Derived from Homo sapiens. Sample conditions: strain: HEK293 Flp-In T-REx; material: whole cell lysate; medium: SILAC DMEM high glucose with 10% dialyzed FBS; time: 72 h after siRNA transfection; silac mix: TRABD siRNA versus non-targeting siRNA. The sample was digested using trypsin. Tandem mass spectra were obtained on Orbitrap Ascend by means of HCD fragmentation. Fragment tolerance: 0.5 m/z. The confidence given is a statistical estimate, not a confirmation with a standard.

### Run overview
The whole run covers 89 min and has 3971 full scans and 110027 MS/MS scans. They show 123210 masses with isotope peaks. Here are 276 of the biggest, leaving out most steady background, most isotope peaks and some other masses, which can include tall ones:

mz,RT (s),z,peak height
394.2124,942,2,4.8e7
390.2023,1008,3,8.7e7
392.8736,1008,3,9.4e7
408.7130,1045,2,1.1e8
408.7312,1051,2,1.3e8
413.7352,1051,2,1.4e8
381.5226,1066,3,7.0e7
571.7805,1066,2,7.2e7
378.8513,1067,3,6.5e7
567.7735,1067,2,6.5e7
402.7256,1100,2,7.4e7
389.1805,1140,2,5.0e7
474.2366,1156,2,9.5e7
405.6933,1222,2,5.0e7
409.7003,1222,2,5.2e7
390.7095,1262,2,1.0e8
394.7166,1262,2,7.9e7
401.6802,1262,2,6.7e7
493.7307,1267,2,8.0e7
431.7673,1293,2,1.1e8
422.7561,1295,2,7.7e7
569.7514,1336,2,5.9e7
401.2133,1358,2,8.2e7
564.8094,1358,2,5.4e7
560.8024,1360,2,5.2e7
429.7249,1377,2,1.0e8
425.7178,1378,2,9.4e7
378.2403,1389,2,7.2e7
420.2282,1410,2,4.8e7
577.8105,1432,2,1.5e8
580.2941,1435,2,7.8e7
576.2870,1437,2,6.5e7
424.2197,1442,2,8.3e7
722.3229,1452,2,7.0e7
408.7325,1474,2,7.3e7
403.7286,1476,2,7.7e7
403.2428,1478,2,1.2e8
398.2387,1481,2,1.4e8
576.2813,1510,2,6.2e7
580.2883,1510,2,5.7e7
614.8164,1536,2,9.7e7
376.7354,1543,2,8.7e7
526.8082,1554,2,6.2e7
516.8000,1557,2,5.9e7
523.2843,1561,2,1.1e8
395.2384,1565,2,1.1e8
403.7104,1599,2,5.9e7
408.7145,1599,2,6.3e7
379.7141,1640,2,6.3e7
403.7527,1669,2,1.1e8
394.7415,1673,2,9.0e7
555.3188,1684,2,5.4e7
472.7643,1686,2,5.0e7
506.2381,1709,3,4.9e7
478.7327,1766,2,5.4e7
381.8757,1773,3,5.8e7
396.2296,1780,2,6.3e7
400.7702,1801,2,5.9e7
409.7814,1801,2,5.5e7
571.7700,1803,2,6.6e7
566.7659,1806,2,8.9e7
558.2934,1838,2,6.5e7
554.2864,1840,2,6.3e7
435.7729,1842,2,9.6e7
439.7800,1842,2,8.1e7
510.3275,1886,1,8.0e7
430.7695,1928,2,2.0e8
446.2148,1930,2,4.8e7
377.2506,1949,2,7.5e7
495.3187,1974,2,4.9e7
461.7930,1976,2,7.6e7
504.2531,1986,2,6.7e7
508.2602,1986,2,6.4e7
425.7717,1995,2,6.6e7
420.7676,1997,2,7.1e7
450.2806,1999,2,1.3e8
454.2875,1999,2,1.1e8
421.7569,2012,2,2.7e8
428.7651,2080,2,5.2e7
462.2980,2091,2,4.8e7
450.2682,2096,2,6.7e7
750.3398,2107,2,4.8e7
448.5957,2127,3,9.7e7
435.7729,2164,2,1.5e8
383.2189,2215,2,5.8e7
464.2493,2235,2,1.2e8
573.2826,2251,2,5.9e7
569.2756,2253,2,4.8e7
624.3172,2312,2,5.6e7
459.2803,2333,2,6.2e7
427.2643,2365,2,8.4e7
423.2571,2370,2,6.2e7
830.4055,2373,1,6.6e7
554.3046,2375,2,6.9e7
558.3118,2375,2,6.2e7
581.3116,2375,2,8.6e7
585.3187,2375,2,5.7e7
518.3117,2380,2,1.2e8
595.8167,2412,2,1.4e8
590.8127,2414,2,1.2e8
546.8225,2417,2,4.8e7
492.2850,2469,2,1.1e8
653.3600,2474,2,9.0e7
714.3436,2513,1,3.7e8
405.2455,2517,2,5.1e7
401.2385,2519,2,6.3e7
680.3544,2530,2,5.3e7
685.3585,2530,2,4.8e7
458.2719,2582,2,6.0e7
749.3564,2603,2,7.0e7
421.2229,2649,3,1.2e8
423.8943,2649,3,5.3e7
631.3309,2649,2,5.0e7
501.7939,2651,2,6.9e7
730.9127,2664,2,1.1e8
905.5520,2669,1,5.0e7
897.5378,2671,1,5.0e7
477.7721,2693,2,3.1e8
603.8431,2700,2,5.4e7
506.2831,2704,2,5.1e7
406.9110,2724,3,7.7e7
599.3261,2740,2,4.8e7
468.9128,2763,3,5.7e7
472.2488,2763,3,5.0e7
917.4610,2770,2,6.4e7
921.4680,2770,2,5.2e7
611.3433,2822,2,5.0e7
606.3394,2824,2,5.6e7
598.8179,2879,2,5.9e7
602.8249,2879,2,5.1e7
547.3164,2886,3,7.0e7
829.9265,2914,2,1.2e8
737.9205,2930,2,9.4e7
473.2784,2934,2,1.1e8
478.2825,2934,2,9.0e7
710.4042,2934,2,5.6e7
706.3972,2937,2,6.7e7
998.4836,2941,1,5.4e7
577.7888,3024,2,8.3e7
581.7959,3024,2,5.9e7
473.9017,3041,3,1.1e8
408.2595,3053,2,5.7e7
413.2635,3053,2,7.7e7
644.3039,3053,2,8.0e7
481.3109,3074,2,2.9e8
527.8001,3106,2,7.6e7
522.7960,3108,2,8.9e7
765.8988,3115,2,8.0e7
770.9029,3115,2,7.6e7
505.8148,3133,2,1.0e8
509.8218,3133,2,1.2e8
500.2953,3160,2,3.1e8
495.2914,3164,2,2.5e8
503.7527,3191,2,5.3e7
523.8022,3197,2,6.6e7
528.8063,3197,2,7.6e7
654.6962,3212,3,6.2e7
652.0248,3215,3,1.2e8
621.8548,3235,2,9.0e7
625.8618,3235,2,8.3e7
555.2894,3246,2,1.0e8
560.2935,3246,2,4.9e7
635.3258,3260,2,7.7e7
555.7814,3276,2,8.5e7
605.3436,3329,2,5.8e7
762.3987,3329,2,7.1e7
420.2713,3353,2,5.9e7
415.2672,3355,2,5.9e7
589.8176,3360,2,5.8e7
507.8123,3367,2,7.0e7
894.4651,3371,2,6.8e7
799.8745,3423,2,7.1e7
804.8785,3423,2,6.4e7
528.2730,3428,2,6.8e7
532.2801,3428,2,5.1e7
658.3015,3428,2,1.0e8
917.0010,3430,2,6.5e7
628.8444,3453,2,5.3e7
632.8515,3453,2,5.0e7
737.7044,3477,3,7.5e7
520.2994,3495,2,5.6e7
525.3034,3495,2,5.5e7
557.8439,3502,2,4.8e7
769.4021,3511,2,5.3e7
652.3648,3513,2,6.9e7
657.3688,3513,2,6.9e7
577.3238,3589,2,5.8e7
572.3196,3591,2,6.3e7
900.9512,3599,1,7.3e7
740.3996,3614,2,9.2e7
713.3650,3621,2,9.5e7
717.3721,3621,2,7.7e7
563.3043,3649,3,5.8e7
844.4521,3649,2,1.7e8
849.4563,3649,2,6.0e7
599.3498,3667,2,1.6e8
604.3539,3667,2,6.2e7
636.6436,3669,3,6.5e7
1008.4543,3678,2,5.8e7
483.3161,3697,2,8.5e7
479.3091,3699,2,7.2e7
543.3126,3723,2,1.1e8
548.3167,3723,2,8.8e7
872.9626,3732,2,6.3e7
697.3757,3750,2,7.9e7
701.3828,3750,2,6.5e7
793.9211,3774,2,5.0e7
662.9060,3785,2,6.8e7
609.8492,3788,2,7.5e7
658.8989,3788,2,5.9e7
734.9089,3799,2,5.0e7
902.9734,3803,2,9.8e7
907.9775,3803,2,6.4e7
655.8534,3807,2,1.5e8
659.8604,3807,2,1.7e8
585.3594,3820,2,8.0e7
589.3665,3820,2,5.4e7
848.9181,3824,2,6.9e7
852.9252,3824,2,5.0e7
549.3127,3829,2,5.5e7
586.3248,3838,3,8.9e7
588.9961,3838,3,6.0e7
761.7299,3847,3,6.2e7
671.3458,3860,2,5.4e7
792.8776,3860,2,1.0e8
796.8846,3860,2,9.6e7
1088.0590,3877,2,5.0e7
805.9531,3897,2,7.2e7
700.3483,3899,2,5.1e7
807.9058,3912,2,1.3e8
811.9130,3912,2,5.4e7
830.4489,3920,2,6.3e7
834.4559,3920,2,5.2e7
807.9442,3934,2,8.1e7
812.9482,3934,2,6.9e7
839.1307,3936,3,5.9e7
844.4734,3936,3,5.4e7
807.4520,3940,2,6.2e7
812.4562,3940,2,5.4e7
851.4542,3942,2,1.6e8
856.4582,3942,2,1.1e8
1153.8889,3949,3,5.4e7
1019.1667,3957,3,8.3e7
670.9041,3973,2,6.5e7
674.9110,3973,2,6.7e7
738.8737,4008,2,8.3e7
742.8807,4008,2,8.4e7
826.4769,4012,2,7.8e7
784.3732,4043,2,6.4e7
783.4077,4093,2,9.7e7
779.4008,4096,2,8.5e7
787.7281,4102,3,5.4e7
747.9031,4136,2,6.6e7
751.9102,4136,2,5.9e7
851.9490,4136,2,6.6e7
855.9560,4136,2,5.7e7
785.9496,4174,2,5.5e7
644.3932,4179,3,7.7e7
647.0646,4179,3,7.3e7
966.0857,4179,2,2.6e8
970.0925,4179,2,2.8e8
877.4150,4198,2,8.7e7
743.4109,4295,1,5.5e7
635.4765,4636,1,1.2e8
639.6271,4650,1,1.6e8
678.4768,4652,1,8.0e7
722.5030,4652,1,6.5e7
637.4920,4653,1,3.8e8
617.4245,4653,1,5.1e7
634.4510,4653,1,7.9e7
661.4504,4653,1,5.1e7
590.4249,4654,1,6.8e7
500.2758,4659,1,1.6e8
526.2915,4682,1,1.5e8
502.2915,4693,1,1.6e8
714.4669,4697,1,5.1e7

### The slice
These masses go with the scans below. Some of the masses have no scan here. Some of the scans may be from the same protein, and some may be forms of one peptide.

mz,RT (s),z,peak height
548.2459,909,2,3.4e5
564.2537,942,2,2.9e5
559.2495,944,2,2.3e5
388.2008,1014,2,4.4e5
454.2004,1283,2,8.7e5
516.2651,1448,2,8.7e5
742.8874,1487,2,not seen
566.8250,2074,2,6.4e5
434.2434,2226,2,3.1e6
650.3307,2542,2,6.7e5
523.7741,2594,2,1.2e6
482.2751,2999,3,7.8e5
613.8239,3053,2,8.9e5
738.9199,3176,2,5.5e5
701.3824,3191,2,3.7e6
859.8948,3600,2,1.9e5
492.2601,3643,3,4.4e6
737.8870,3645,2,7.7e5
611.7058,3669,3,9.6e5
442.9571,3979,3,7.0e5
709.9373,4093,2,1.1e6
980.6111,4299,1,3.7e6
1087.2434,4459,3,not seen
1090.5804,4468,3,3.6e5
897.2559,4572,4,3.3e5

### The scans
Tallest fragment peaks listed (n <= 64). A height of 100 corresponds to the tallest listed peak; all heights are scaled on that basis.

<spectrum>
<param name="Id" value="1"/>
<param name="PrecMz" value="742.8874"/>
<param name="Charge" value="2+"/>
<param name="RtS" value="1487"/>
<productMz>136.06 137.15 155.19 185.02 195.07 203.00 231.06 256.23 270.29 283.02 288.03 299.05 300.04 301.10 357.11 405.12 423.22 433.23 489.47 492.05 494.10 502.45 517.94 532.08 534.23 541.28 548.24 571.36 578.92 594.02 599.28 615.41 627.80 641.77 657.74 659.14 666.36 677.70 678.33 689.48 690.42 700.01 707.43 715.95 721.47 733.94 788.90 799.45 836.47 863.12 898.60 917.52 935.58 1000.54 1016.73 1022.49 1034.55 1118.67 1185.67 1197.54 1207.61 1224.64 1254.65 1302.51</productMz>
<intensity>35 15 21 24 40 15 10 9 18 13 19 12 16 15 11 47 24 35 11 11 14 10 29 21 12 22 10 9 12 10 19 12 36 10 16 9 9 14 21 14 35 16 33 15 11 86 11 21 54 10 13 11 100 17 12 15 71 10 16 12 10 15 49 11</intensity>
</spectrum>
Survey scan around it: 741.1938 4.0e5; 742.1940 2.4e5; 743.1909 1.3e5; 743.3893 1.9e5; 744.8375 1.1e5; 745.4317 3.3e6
Marked peaks: 155.19 is y1; 256.23 is y2; 357.11 is y3; 541.28 is y5; 707.43 is y6; 836.47 is y7; 935.58 is y8; 1034.55 is y9; 517.94 is y9++; 1197.54 is y10; 599.28 is y10++; 1254.65 is y11; 627.80 is y11++; 678.33 is y12++; 231.06 is b2; 288.03 is b3; 615.41 is b11++; 690.42 is y6-NH3; 917.52 is y8-H2O; 433.23 is b4-H2O; 203.00 is a2; 423.22 is a4; 733.94 is p-H2O++; 136.06 is immonium Y
Proposed sequence: ETGYVVER[+10.0083]PSTTK[+8.0142]
Assignment confidence: very strong

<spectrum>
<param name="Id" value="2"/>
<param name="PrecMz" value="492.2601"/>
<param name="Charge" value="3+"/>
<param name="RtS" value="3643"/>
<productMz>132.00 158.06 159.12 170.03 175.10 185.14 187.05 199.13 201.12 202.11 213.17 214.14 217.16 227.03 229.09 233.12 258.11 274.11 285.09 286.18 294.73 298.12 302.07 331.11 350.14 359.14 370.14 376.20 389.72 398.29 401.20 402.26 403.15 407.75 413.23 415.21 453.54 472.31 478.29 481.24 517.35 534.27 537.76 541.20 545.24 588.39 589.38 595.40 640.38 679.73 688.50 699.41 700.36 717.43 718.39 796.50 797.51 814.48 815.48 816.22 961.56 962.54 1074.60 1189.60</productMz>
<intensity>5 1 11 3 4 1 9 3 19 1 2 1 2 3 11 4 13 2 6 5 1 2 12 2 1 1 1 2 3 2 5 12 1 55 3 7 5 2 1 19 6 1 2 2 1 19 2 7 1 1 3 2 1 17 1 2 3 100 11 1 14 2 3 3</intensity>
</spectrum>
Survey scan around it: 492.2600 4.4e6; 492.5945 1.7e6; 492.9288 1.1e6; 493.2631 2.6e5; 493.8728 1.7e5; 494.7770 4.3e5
Marked peaks: 175.10 is y1; 274.11 is y2; 402.26 is y3; 517.35 is y4; 588.39 is y5; 717.43 is y6; 814.48 is y7; 407.75 is y7++; 961.56 is y8; 481.24 is y8++; 1074.60 is y9; 1189.60 is y10; 595.40 is y10++; 688.50 is y11++; 401.20 is b3; 201.12 is b3++; 797.51 is y7-NH3; 258.11 is a2; 159.12 is immonium W; 403.15 is y3 iso1; 589.38 is y5 iso1; 718.39 is y6 iso1; 815.48 is y7 iso1; 962.54 is y8 iso1
Proposed sequence: VWDLFPEADKVR
Assignment confidence: very strong

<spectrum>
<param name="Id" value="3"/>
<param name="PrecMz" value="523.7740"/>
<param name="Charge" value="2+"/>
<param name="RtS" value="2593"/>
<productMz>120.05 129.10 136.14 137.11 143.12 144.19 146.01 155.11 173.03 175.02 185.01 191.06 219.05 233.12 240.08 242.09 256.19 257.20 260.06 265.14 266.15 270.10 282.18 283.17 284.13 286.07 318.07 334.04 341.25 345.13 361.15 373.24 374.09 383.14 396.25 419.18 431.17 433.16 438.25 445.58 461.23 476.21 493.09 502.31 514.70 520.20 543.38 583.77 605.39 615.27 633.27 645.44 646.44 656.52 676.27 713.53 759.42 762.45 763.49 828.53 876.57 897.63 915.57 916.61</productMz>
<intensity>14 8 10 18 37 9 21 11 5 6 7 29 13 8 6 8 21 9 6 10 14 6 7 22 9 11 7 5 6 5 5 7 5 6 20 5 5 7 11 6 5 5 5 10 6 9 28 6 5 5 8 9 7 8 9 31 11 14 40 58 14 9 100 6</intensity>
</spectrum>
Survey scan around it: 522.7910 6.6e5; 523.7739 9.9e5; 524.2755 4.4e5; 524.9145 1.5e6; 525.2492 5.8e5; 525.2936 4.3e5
Marked peaks: 155.11 is y1; 283.17 is y2; 396.25 is y3; 543.38 is y4; 656.52 is y5; 713.53 is y6; 828.53 is y7; 915.57 is y8; 219.05 is b2; 334.04 is b3; 137.11 is y1-H2O; 265.14 is y2-H2O; 266.15 is y2-NH3; 373.24 is b4-H2O; 633.27 is b6-H2O; 191.06 is a2; 476.21 is a5; 120.05 is immonium F; 916.61 is y8 iso1
Proposed sequence: MSDGLFLQK[+8.0142]
Assignment confidence: very strong

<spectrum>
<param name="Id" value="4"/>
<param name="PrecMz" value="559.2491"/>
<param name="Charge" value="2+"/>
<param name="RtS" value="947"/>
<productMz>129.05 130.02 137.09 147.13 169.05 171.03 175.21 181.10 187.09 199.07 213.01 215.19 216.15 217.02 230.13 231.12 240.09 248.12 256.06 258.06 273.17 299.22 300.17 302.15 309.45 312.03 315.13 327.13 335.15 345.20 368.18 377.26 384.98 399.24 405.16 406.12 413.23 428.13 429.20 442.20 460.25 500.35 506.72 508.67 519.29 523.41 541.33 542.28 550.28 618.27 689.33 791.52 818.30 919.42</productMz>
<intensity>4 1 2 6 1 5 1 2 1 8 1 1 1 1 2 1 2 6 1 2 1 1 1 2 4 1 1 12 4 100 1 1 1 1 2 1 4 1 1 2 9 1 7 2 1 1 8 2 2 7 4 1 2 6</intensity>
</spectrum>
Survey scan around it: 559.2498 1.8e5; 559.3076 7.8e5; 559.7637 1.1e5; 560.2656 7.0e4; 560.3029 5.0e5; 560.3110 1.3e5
Marked peaks: 335.15 is y2; 618.27 is y5; 689.33 is y6; 345.20 is y6++; 818.30 is y7; 919.42 is y8; 460.25 is y8++; 199.07 is b2; 171.03 is a2; 550.28 is p-H2O++
Proposed sequence: TPTEAPADC[+57.0215]R
Assignment confidence: very strong

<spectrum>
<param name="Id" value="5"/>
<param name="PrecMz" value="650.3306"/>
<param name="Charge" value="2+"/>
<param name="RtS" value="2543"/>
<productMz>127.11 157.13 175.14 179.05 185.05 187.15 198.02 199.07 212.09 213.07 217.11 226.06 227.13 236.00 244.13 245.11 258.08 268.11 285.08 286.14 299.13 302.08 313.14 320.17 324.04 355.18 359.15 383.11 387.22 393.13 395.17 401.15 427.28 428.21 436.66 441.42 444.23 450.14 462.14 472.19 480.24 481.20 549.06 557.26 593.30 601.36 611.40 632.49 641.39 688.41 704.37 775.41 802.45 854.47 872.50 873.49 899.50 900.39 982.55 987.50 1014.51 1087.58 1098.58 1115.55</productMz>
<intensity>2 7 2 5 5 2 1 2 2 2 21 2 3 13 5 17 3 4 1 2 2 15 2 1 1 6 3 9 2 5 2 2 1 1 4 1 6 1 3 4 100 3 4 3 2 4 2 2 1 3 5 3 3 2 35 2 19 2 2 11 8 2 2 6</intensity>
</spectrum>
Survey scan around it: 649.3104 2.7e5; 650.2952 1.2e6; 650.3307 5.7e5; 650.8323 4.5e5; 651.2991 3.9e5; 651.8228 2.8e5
Marked peaks: 355.18 is y3; 557.26 is y5; 704.37 is y6; 775.41 is y7; 872.50 is y8; 436.66 is y8++; 987.50 is y9; 157.13 is a2; 802.45 is a8; 873.49 is y8 iso1
Proposed sequence: AIQDPAFSDGIR[+10.0083]
Assignment confidence: very strong

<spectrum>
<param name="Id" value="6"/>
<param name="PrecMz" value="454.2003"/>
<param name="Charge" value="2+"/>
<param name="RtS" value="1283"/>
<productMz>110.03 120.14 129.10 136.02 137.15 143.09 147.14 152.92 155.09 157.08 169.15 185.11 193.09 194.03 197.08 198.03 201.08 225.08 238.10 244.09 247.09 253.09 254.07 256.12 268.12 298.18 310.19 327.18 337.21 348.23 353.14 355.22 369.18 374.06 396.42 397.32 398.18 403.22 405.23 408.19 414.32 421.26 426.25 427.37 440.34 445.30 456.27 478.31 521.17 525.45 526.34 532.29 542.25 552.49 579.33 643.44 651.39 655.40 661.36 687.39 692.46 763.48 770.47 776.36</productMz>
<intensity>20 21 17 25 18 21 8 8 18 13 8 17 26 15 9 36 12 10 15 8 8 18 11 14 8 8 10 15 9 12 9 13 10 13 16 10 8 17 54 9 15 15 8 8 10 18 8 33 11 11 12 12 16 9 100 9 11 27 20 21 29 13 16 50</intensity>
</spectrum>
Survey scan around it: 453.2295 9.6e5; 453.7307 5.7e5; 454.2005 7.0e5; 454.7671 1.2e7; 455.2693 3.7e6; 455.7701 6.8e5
Marked peaks: 155.09 is y1; 256.12 is y2; 403.22 is y3; 532.29 is y4; 661.36 is y5; 776.36 is y6; 247.09 is b2; 348.23 is a3; 445.30 is p-H2O++; 120.14 is immonium F
Proposed sequence: MDEEFTK[+8.0142]
Assignment confidence: strong

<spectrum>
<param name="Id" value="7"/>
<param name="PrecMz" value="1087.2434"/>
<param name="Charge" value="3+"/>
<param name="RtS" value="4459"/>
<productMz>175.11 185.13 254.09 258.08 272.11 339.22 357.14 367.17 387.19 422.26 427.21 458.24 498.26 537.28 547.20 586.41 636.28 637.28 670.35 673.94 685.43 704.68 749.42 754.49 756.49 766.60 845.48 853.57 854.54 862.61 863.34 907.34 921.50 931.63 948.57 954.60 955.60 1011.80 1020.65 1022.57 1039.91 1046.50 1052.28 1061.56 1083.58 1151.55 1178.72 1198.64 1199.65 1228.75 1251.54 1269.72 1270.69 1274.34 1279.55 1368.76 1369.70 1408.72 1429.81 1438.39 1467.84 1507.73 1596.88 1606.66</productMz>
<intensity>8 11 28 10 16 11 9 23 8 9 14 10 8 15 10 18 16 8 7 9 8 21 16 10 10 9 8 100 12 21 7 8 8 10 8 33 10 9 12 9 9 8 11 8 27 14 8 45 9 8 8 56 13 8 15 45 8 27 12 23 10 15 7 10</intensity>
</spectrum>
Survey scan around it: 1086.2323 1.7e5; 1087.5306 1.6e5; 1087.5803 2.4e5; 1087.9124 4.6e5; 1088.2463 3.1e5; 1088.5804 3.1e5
Marked peaks: 175.11 is y1; 387.19 is y3; 458.24 is y4; 586.41 is y5; 685.43 is y6; 756.49 is y7; 853.57 is y8; 427.21 is y8++; 954.60 is y9; 1083.58 is y10; 1198.64 is y11; 1269.72 is y12; 1368.76 is y13; 1467.84 is y14; 1596.88 is y15; 863.34 is y16++; 1438.39 is y26++; 185.13 is b2; 272.11 is b3; 921.50 is b9; 1020.65 is b10; 1251.54 is y12-H2O; 254.09 is b3-H2O; 367.17 is b4-H2O; 1228.75 is b12-H2O; 1022.57 is b19-H2O++; 854.54 is y8 iso1; 955.60 is y9 iso1; 1199.65 is y11 iso1; 1270.69 is y12 iso1; 1369.70 is y13 iso1
Proposed sequence: ALSIPPNIDVLLC[+57.0215]EQEVVADETPAVQAVLR
Assignment confidence: very strong

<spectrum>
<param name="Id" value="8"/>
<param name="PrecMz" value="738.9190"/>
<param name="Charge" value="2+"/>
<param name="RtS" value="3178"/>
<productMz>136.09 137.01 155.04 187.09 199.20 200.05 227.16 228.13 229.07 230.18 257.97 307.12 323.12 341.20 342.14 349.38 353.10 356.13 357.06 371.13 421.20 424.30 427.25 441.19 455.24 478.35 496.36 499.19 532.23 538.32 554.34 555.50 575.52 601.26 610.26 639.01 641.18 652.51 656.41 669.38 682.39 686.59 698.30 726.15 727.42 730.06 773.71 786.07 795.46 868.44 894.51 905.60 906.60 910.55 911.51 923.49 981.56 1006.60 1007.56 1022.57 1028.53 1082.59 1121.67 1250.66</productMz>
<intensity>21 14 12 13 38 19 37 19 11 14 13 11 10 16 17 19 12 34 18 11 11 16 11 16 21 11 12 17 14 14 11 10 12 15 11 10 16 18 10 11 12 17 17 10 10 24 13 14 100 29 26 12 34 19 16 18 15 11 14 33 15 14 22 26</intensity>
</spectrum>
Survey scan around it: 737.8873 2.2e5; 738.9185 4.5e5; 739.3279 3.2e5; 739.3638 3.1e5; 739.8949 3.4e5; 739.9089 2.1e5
Marked peaks: 155.04 is y1; 538.32 is y5; 698.30 is y6; 795.46 is y7; 923.49 is y8; 1022.57 is y9; 1121.67 is y10; 1250.66 is y11; 227.16 is b2; 356.13 is b3; 455.24 is b4; 554.34 is b5; 682.39 is b6; 199.20 is a2; 427.25 is a4; 730.06 is p-H2O++
Proposed sequence: LLEVVQPC[+57.0215]LQAAK[+8.0142]
Assignment confidence: very strong

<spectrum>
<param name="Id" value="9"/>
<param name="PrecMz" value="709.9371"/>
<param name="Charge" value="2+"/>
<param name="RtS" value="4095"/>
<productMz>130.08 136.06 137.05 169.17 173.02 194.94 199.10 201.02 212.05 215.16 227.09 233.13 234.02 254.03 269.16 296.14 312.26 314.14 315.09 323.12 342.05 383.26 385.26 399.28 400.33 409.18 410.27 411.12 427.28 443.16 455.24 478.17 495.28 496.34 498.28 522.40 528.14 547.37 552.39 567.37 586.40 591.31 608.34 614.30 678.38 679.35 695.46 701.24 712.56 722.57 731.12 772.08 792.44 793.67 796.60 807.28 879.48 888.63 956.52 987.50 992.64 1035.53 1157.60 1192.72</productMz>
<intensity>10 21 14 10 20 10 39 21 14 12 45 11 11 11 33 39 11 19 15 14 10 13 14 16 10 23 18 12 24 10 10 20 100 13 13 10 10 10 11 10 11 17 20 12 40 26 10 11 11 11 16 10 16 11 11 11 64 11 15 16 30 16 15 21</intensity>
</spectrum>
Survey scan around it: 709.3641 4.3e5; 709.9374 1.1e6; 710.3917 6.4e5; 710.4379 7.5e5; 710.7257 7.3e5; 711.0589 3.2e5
Marked peaks: 269.16 is y2; 495.28 is y4; 608.34 is y5; 679.35 is y6; 792.44 is y7; 879.48 is y8; 992.64 is y9; 1192.72 is y11; 227.09 is b2; 314.14 is b3; 427.28 is b4; 591.31 is y5-NH3; 296.14 is b3-H2O; 409.18 is b4-H2O; 522.40 is b5-H2O; 199.10 is a2; 399.28 is a4; 496.34 is y4 iso1
Proposed sequence: LLSLISIALPENK[+8.0142]
Assignment confidence: very strong

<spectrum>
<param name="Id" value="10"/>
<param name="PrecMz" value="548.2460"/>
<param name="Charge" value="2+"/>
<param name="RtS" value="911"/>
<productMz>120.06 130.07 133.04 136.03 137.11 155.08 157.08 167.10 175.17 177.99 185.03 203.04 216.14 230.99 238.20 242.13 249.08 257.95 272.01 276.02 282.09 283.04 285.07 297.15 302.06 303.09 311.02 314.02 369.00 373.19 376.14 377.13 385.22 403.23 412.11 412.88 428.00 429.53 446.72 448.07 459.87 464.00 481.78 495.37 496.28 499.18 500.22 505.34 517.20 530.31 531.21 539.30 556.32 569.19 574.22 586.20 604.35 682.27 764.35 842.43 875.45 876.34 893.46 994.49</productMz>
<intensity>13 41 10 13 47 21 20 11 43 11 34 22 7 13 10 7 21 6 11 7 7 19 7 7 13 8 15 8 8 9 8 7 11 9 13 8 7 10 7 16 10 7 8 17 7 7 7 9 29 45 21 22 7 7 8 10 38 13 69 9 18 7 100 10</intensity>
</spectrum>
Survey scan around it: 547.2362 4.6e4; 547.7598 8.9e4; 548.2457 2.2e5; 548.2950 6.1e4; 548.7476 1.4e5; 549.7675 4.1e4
Marked peaks: 155.08 is y1; 302.06 is y2; 403.23 is y3; 517.20 is y4; 604.35 is y5; 764.35 is y6; 893.46 is y7; 994.49 is y8; 203.04 is b2; 137.11 is y1-H2O; 285.07 is y2-NH3; 385.22 is y3-H2O; 499.18 is y4-H2O; 185.03 is b2-H2O; 314.02 is b3-H2O; 175.17 is a2; 539.30 is p-H2O++; 120.06 is immonium F
Proposed sequence: TTEC[+57.0215]SNTFK[+8.0142]
Assignment confidence: very strong

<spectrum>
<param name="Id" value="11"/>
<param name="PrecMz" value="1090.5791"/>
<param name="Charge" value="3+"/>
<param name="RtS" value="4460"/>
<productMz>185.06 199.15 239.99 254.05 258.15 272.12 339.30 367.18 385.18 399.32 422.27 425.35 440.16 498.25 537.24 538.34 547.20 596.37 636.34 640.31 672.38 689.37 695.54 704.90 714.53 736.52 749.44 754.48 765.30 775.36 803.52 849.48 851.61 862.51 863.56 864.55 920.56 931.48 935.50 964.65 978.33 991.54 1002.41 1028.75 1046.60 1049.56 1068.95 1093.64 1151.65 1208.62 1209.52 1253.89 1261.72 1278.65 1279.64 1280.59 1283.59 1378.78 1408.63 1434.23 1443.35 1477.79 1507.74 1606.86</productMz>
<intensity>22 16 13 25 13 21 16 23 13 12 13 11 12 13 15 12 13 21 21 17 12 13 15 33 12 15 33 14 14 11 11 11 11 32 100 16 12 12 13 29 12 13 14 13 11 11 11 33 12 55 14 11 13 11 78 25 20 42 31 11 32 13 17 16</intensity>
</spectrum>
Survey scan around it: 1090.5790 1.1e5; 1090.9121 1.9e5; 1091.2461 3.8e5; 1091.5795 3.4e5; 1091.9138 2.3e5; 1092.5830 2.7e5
Relative to scan 7, this peptide measures about 10.01 Da heavier. The peaks in common include that scan's b3. Moved by the same mass: scan 7's y5 to 596.37, y6 to 695.54, y8 to 863.56, y9 to 964.65, y10 to 1093.64.
Marked peaks: 199.15 is y3++; 596.37 is y5; 695.54 is y6; 863.56 is y8; 964.65 is y9; 1093.64 is y10; 1208.62 is y11; 1279.64 is y12; 640.31 is y12++; 1378.78 is y13; 1477.79 is y14; 1606.86 is y15; 1068.95 is y19++; 1443.35 is y26++; 272.12 is b3; 385.18 is b4; 749.44 is y7-NH3; 1261.72 is y12-H2O; 1434.23 is y26-H2O++; 254.05 is b3-H2O; 367.18 is b4-H2O; 185.06 is y1 or b2; 864.55 is y8 iso1; 1209.52 is y11 iso1; 1280.59 is y12 iso1
Proposed sequence: ALSIPPNIDVLLC[+57.0215]EQEVVADETPAVQAVLR[+10.0083]
Assignment confidence: very strong

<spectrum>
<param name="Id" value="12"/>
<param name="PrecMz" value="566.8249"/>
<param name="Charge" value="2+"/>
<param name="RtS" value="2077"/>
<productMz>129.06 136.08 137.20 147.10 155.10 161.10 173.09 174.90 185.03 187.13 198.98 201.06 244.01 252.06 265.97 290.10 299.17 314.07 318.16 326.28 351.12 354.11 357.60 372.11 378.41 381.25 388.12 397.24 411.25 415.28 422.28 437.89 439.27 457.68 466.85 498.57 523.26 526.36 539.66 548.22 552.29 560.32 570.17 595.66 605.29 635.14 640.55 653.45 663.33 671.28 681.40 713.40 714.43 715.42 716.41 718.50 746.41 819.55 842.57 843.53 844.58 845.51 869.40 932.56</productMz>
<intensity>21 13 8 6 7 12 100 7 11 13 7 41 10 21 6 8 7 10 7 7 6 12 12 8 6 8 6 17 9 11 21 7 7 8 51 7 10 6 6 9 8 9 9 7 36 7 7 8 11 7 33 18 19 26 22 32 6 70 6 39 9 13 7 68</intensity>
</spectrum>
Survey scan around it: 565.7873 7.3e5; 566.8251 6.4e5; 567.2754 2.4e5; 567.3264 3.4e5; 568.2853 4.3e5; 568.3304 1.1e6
Marked peaks: 155.10 is y1; 252.06 is y2; 381.25 is y3; 605.29 is y5; 718.50 is y6; 819.55 is y7; 932.56 is y8; 466.85 is y8++; 523.26 is y9++; 201.06 is b2; 314.07 is b3; 415.28 is b4; 397.24 is b4-H2O; 173.09 is a2
Proposed sequence: SILTLSHEPK[+8.0142]
Assignment confidence: very strong

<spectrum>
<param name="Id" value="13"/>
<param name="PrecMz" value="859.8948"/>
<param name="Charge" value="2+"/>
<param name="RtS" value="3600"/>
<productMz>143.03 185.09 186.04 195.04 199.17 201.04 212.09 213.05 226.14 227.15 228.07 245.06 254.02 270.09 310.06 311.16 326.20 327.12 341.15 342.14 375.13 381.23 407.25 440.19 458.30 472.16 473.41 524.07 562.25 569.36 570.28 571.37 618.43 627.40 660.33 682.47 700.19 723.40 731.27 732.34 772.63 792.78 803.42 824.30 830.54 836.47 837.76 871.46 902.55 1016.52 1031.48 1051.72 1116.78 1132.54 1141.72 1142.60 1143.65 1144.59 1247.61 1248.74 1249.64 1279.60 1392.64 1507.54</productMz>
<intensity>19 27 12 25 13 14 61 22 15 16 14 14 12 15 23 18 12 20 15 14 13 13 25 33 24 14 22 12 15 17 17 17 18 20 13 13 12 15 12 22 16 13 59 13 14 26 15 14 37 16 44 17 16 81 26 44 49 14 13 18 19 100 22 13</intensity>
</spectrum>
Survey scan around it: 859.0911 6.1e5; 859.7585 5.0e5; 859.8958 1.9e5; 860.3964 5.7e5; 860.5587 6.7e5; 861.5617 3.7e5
Marked peaks: 185.09 is y1; 458.30 is y3; 618.43 is y4; 732.34 is y5; 803.42 is y6; 902.55 is y7; 1031.48 is y8; 1132.54 is y9; 1279.60 is y10; 1392.64 is y11; 212.09 is b2; 327.12 is b3; 440.19 is b4; 195.04 is b2-NH3; 310.06 is b3-NH3; 569.36 is b5-H2O; 570.28 is b5-NH3; 660.33 is a6
Proposed sequence: NPDIFTEVANC[+57.0215]C[+57.0215]IR[+10.0083]
Assignment confidence: very strong

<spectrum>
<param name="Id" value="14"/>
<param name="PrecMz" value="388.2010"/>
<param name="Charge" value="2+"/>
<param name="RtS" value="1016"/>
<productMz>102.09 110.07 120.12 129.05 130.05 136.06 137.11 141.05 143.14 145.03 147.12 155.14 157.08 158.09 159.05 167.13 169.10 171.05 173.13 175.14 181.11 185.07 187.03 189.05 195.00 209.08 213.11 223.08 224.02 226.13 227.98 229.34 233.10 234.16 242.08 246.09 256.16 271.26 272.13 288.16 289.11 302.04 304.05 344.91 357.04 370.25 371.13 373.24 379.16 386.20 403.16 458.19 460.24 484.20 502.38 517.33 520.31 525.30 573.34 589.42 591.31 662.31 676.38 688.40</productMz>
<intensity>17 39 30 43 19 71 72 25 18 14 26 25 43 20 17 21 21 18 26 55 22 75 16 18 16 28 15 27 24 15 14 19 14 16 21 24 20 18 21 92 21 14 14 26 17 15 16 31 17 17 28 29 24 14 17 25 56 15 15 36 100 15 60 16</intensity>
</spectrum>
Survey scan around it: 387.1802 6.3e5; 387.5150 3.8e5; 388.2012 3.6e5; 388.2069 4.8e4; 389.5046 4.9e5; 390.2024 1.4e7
Marked peaks: 272.13 is y2; 373.24 is y3; 520.31 is y4; 591.31 is y5; 688.40 is y6; 256.16 is b3; 403.16 is b4; 157.08 is a2; 167.13 is b2-H2O or y1-H2O; 185.07 is b2 or y1; 573.34 is y5-H2O or b6-H2O; 379.16 is p-H2O++; 120.12 is immonium F
Proposed sequence: SPAFTSR[+10.0083]
Assignment confidence: strong

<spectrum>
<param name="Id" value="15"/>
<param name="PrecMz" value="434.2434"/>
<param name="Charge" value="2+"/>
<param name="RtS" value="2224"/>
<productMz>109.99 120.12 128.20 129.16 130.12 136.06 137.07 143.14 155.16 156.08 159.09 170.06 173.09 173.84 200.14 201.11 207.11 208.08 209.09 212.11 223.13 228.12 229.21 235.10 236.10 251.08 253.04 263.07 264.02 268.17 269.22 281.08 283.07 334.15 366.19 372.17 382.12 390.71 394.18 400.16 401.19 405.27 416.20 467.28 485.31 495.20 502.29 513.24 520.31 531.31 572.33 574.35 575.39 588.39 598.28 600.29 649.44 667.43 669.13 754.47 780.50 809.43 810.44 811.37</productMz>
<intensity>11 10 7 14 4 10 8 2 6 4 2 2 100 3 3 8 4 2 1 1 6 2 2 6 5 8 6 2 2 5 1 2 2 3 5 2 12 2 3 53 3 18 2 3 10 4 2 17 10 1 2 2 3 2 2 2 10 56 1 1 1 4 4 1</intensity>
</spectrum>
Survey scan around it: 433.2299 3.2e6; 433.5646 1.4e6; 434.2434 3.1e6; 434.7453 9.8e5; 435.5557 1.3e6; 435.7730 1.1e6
Marked peaks: 155.16 is y1; 268.17 is y2; 405.27 is y3; 520.31 is y4; 667.43 is y5; 334.15 is y5++; 390.71 is y6++; 201.11 is b2; 600.29 is b5; 502.29 is y4-H2O; 649.44 is y5-H2O; 173.09 is a2; 109.99 is immonium H; 120.12 is immonium F
Proposed sequence: SIFDHIK[+8.0142]
Assignment confidence: very strong

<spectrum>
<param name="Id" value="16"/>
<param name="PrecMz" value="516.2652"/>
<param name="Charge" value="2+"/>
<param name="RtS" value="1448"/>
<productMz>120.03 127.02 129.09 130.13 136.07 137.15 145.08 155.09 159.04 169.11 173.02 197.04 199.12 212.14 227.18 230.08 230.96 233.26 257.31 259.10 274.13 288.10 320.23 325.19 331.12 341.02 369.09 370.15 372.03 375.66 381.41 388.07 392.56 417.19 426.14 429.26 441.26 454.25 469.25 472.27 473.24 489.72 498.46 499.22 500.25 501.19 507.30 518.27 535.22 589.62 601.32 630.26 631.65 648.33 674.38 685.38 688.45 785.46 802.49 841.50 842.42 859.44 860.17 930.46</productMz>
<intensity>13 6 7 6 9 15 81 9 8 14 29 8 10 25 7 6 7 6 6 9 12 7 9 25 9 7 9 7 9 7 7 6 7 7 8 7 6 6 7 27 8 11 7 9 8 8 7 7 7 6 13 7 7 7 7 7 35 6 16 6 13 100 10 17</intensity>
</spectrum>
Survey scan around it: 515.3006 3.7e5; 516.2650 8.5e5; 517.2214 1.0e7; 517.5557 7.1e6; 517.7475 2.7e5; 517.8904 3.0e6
Marked peaks: 212.14 is y2; 325.19 is y3; 472.27 is y4; 601.32 is y5; 688.45 is y6; 802.49 is y7; 859.44 is y8; 930.46 is y9; 173.02 is b2; 230.08 is b3; 137.15 is y1-H2O; 454.25 is y4-H2O; 785.46 is y7-NH3; 841.50 is y8-H2O; 842.42 is y8-NH3; 145.08 is a2; 155.09 is y1 or b2-H2O; 507.30 is p-H2O++; 120.03 is immonium F; 473.24 is y4 iso1
Proposed sequence: TAGNSEFLGK[+8.0142]
Assignment confidence: very strong

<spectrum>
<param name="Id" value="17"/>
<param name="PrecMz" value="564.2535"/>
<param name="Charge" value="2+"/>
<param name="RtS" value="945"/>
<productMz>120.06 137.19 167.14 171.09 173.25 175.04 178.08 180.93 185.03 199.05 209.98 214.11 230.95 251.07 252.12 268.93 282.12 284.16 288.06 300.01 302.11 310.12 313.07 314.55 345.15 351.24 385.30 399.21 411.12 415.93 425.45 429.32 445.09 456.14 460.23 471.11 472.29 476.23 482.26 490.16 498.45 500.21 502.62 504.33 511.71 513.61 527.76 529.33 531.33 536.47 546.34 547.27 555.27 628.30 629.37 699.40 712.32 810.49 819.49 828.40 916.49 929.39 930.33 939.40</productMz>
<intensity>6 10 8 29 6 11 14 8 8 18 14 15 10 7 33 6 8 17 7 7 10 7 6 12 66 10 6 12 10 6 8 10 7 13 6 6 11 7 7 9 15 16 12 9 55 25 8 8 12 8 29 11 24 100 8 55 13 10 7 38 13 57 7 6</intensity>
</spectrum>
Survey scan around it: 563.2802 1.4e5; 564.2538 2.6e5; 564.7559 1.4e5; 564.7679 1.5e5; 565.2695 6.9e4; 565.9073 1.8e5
Compared with scan 4, this peptide measures about 10.01 Da heavier. Recurring here: that scan's b2. Shifted by that mass: scan 4's y2 to 345.15, y5 to 628.30, y6 to 699.40, y7 to 828.40, y8 to 929.39.
Marked peaks: 185.03 is y1; 345.15 is y2; 460.23 is y3; 531.33 is y4; 628.30 is y5; 314.55 is y5++; 699.40 is y6; 828.40 is y7; 929.39 is y8; 199.05 is b2; 429.32 is b4; 500.21 is b5; 167.14 is y1-H2O; 282.12 is b3-H2O; 411.12 is b4-H2O; 482.26 is b5-H2O; 171.09 is a2; 472.29 is a5; 555.27 is p-H2O++; 629.37 is y5 iso1; 930.33 is y8 iso1
Proposed sequence: TPTEAPADC[+57.0215]R[+10.0083]
Assignment confidence: very strong

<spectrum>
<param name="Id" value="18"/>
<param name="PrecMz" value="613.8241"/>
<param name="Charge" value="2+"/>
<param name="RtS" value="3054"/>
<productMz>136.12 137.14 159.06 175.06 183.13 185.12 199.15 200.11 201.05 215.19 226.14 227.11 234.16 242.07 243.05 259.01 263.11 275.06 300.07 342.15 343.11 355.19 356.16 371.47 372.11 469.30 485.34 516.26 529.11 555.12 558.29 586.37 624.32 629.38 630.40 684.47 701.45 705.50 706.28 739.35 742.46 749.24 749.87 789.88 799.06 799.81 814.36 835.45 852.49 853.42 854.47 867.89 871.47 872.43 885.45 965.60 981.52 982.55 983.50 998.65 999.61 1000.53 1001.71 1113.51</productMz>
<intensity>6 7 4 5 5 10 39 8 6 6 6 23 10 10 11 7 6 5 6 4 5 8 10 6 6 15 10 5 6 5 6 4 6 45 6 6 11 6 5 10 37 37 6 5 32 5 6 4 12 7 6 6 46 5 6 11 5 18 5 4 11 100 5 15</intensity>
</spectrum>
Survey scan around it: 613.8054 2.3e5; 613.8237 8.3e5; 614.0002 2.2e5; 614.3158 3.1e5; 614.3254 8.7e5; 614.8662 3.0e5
Marked peaks: 185.12 is y1; 242.07 is y2; 355.19 is y3; 469.30 is y4; 629.38 is y5; 742.46 is y6; 871.47 is y7; 1000.53 is y8; 1113.51 is y9; 227.11 is b2; 356.16 is b3; 485.34 is b4; 982.55 is y8-H2O; 199.15 is a2; 630.40 is y5 iso1; 1001.71 is y8 iso1
Proposed sequence: LLEEIC[+57.0215]NLGR[+10.0083]
Assignment confidence: very strong

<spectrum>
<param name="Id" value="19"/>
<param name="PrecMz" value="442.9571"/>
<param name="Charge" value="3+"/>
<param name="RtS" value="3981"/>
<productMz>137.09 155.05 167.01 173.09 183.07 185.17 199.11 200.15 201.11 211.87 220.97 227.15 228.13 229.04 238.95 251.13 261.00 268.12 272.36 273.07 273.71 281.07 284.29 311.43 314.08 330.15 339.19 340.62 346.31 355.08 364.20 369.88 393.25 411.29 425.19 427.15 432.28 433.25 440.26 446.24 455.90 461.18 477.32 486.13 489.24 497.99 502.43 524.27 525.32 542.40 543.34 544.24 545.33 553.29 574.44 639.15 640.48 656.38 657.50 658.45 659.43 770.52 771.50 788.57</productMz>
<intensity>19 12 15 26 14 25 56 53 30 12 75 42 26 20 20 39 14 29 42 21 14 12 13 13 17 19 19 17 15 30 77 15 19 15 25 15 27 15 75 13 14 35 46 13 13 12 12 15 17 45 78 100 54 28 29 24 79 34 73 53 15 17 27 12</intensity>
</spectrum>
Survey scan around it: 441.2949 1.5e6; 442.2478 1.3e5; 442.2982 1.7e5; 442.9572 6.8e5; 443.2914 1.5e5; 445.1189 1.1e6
Marked peaks: 155.05 is y1; 268.12 is y2; 339.19 is y3; 440.26 is y4; 553.29 is y5; 640.48 is y6; 227.15 is b2; 364.20 is b3; 477.32 is b4; 574.44 is b5; 137.09 is y1-H2O; 199.11 is a2
Proposed sequence: LLHLPLSLTALK[+8.0142]
Assignment confidence: very strong

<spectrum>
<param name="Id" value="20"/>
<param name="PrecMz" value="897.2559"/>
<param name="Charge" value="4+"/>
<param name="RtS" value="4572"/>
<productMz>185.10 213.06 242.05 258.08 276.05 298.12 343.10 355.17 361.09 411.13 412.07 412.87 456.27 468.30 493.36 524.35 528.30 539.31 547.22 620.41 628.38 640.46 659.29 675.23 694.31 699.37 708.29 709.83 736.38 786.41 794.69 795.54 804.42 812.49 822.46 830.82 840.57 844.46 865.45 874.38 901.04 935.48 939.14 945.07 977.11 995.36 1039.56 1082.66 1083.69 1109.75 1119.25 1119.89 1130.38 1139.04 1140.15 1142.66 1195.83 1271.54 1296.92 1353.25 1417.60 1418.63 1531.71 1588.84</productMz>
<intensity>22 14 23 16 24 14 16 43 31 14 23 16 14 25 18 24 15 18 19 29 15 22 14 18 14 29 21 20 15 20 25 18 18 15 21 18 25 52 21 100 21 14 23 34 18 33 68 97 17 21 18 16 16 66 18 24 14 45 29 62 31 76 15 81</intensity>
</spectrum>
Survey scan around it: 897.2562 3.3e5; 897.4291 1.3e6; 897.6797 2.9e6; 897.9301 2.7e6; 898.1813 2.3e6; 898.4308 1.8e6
Marked peaks: 185.10 is y1; 298.12 is y2; 411.13 is y3; 874.38 is y16++; 939.14 is y17++; 995.36 is y18++; 1082.66 is y20++; 1139.04 is y21++; 1195.83 is y22++; 1296.92 is y24++; 1353.25 is y25++; 1417.60 is y26++; 213.06 is b2; 640.46 is b6; 1109.75 is b10; 1588.84 is b30++; 493.36 is y4-NH3; 694.31 is y7-NH3; 1130.38 is y21-H2O++; 736.38 is b7-NH3; 1039.56 is y19++ or y29+++
Proposed sequence: VLQEGLLQLDSILSSLEPLHR[+10.0083]PIESPGGSVLLR[+10.0083]
Assignment confidence: very strong

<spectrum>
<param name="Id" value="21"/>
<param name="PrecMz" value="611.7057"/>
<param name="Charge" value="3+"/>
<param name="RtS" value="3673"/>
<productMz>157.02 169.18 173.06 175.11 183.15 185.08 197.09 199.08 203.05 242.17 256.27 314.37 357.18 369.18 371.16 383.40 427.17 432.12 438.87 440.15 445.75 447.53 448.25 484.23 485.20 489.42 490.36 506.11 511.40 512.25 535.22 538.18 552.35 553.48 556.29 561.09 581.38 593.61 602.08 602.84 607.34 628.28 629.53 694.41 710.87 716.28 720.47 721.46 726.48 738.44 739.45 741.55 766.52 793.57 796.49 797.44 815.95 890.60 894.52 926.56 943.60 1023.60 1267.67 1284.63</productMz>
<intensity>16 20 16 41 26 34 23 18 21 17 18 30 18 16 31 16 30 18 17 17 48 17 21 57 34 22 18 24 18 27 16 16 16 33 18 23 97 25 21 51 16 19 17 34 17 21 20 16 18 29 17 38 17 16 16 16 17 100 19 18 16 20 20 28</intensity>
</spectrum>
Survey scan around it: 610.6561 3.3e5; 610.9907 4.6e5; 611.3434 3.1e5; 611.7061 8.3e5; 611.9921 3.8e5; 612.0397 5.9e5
Marked peaks: 369.18 is y3; 484.23 is y4; 581.38 is y5; 694.41 is y6; 793.57 is y7; 890.60 is y8; 445.75 is y8++; 1284.63 is y12; 710.87 is y13++; 815.95 is y15++; 203.05 is b2; 943.60 is b9; 926.56 is b9-NH3; 1023.60 is b10-NH3; 175.11 is a2; 185.08 is b2-H2O or y3++
Proposed sequence: TTPLK[+8.0142]PSPLPVIPDTIK[+8.0142]
Assignment confidence: very strong

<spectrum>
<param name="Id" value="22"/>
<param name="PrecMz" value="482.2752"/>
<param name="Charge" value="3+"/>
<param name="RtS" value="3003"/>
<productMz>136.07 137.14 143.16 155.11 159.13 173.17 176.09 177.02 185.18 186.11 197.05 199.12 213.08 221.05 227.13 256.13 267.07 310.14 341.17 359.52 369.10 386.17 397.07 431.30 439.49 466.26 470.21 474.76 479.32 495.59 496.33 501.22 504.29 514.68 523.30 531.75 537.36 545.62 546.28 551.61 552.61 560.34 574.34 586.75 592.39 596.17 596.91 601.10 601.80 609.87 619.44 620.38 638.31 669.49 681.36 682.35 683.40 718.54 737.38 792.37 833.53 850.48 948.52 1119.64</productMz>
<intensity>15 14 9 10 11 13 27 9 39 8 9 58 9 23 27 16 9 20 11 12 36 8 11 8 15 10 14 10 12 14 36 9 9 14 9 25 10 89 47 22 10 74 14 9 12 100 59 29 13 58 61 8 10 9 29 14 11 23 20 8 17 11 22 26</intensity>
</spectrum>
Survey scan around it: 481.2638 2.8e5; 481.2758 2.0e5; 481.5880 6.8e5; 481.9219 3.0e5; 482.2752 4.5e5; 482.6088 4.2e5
Marked peaks: 185.18 is y1; 256.13 is y2; 369.10 is y3; 619.44 is y5; 718.54 is y6; 833.53 is y7; 948.52 is y8; 474.76 is y8++; 531.75 is y9++; 1119.64 is y10; 560.34 is y10++; 609.87 is y11++; 227.13 is b2; 479.32 is b5-H2O; 199.12 is a2; 620.38 is y5 iso1
Proposed sequence: LLVGNDDVHIIAR[+10.0083]
Assignment confidence: very strong

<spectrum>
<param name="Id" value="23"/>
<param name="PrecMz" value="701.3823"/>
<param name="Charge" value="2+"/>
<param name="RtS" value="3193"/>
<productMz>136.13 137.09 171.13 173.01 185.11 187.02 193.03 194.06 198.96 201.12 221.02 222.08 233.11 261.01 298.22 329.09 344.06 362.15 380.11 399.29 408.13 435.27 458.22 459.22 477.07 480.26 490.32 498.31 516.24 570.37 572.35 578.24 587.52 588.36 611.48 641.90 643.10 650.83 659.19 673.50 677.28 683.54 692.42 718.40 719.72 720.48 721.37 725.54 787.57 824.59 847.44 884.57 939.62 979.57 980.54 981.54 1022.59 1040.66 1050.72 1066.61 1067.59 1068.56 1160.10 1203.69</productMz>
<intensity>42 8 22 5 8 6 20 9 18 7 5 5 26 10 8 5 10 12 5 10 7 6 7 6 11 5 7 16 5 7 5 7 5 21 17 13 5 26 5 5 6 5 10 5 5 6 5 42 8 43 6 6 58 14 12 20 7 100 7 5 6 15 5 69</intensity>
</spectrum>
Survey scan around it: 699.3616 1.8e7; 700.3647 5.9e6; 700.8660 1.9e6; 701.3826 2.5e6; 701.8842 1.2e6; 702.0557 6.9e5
Marked peaks: 185.11 is y1; 298.22 is y2; 399.29 is y3; 498.31 is y4; 611.48 is y5; 725.54 is y6; 824.59 is y7; 939.62 is y8; 1040.66 is y9; 1203.69 is y10; 650.83 is y11++; 198.96 is b2; 362.15 is b3; 578.24 is b5; 677.28 is b6; 1022.59 is y9-H2O; 641.90 is y11-H2O++; 344.06 is b3-H2O; 171.13 is a2; 435.27 is a4; 692.42 is p-H2O++; 136.13 is immonium Y
Proposed sequence: TPYTDVNIVTIR[+10.0083]
Assignment confidence: very strong

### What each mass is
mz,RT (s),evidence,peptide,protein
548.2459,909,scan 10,TTEC[+57.0215]SNTFK[+8.0142],SMU1
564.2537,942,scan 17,TPTEAPADC[+57.0215]R[+10.0083],HUWE1
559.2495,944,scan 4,TPTEAPADC[+57.0215]R,HUWE1
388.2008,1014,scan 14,SPAFTSR[+10.0083],HUWE1
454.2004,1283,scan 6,MDEEFTK[+8.0142],EIF3C (or a close relative)
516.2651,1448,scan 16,TAGNSEFLGK[+8.0142],EIF4G2
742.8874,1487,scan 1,ETGYVVER[+10.0083]PSTTK[+8.0142],BCLAF1
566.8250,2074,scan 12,SILTLSHEPK[+8.0142],HUWE1
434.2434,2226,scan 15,SIFDHIK[+8.0142],BCLAF1
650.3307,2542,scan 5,AIQDPAFSDGIR[+10.0083],HUWE1
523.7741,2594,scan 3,MSDGLFLQK[+8.0142],IDH3A
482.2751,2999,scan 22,LLVGNDDVHIIAR[+10.0083],HUWE1
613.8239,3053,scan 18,LLEEIC[+57.0215]NLGR[+10.0083],HUWE1
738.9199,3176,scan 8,LLEVVQPC[+57.0215]LQAAK[+8.0142],HUWE1
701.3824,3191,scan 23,TPYTDVNIVTIR[+10.0083],IDH3A
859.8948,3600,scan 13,NPDIFTEVANC[+57.0215]C[+57.0215]IR[+10.0083],HUWE1
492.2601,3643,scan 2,VWDLFPEADKVR,EIF3C (or a close relative)
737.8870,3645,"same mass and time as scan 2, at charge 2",VWDLFPEADKVR,EIF3C (or a close relative)
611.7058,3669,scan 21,TTPLK[+8.0142]PSPLPVIPDTIK[+8.0142],HUWE1
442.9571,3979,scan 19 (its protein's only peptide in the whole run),LLHLPLSLTALK[+8.0142],LRRC1 (rests on one peptide)
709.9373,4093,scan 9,LLSLISIALPENK[+8.0142],HUWE1
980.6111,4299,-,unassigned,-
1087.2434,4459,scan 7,ALSIPPNIDVLLC[+57.0215]EQEVVADETPAVQAVLR,ABCF1
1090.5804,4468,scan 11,ALSIPPNIDVLLC[+57.0215]EQEVVADETPAVQAVLR[+10.0083],ABCF1
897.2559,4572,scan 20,VLQEGLLQLDSILSSLEPLHR[+10.0083]PIESPGGSVLLR[+10.0083],HUWE1

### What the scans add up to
- Scans 1 and 15: 2 peptides of Bcl-2-associated transcription factor 1 (BCLAF1, Q9NYF8). These scans cover residues 463-475 and 587-593 of its 920 residues.
- Scans 2 and 6: 2 peptides of Eukaryotic translation initiation factor 3 subunit C (EIF3C, Q99613). These scans cover residues 451-457 and 765-776 of its 913 residues. Each could also come from a close relative.
- Scans 3 and 23: 2 peptides of Isocitrate dehydrogenase [NAD] subunit alpha, mitochondrial (IDH3A, P50213). These scans cover residues 135-146 and 206-214 of its 366 residues.
- Scans 4, 5, 8, 9, 12, 13, 14, 17, 18, 20, 21 and 22: 11 peptides of E3 ubiquitin-protein ligase HUWE1 (HUWE1, Q7Z6Z7). These scans cover residues 11-20, 518-529, 684-693, 830-872, 1560-1572, 1881-1894, 1927-1943, 2606-2618, 3127-3133 and 3456-3468 of its 4374 residues.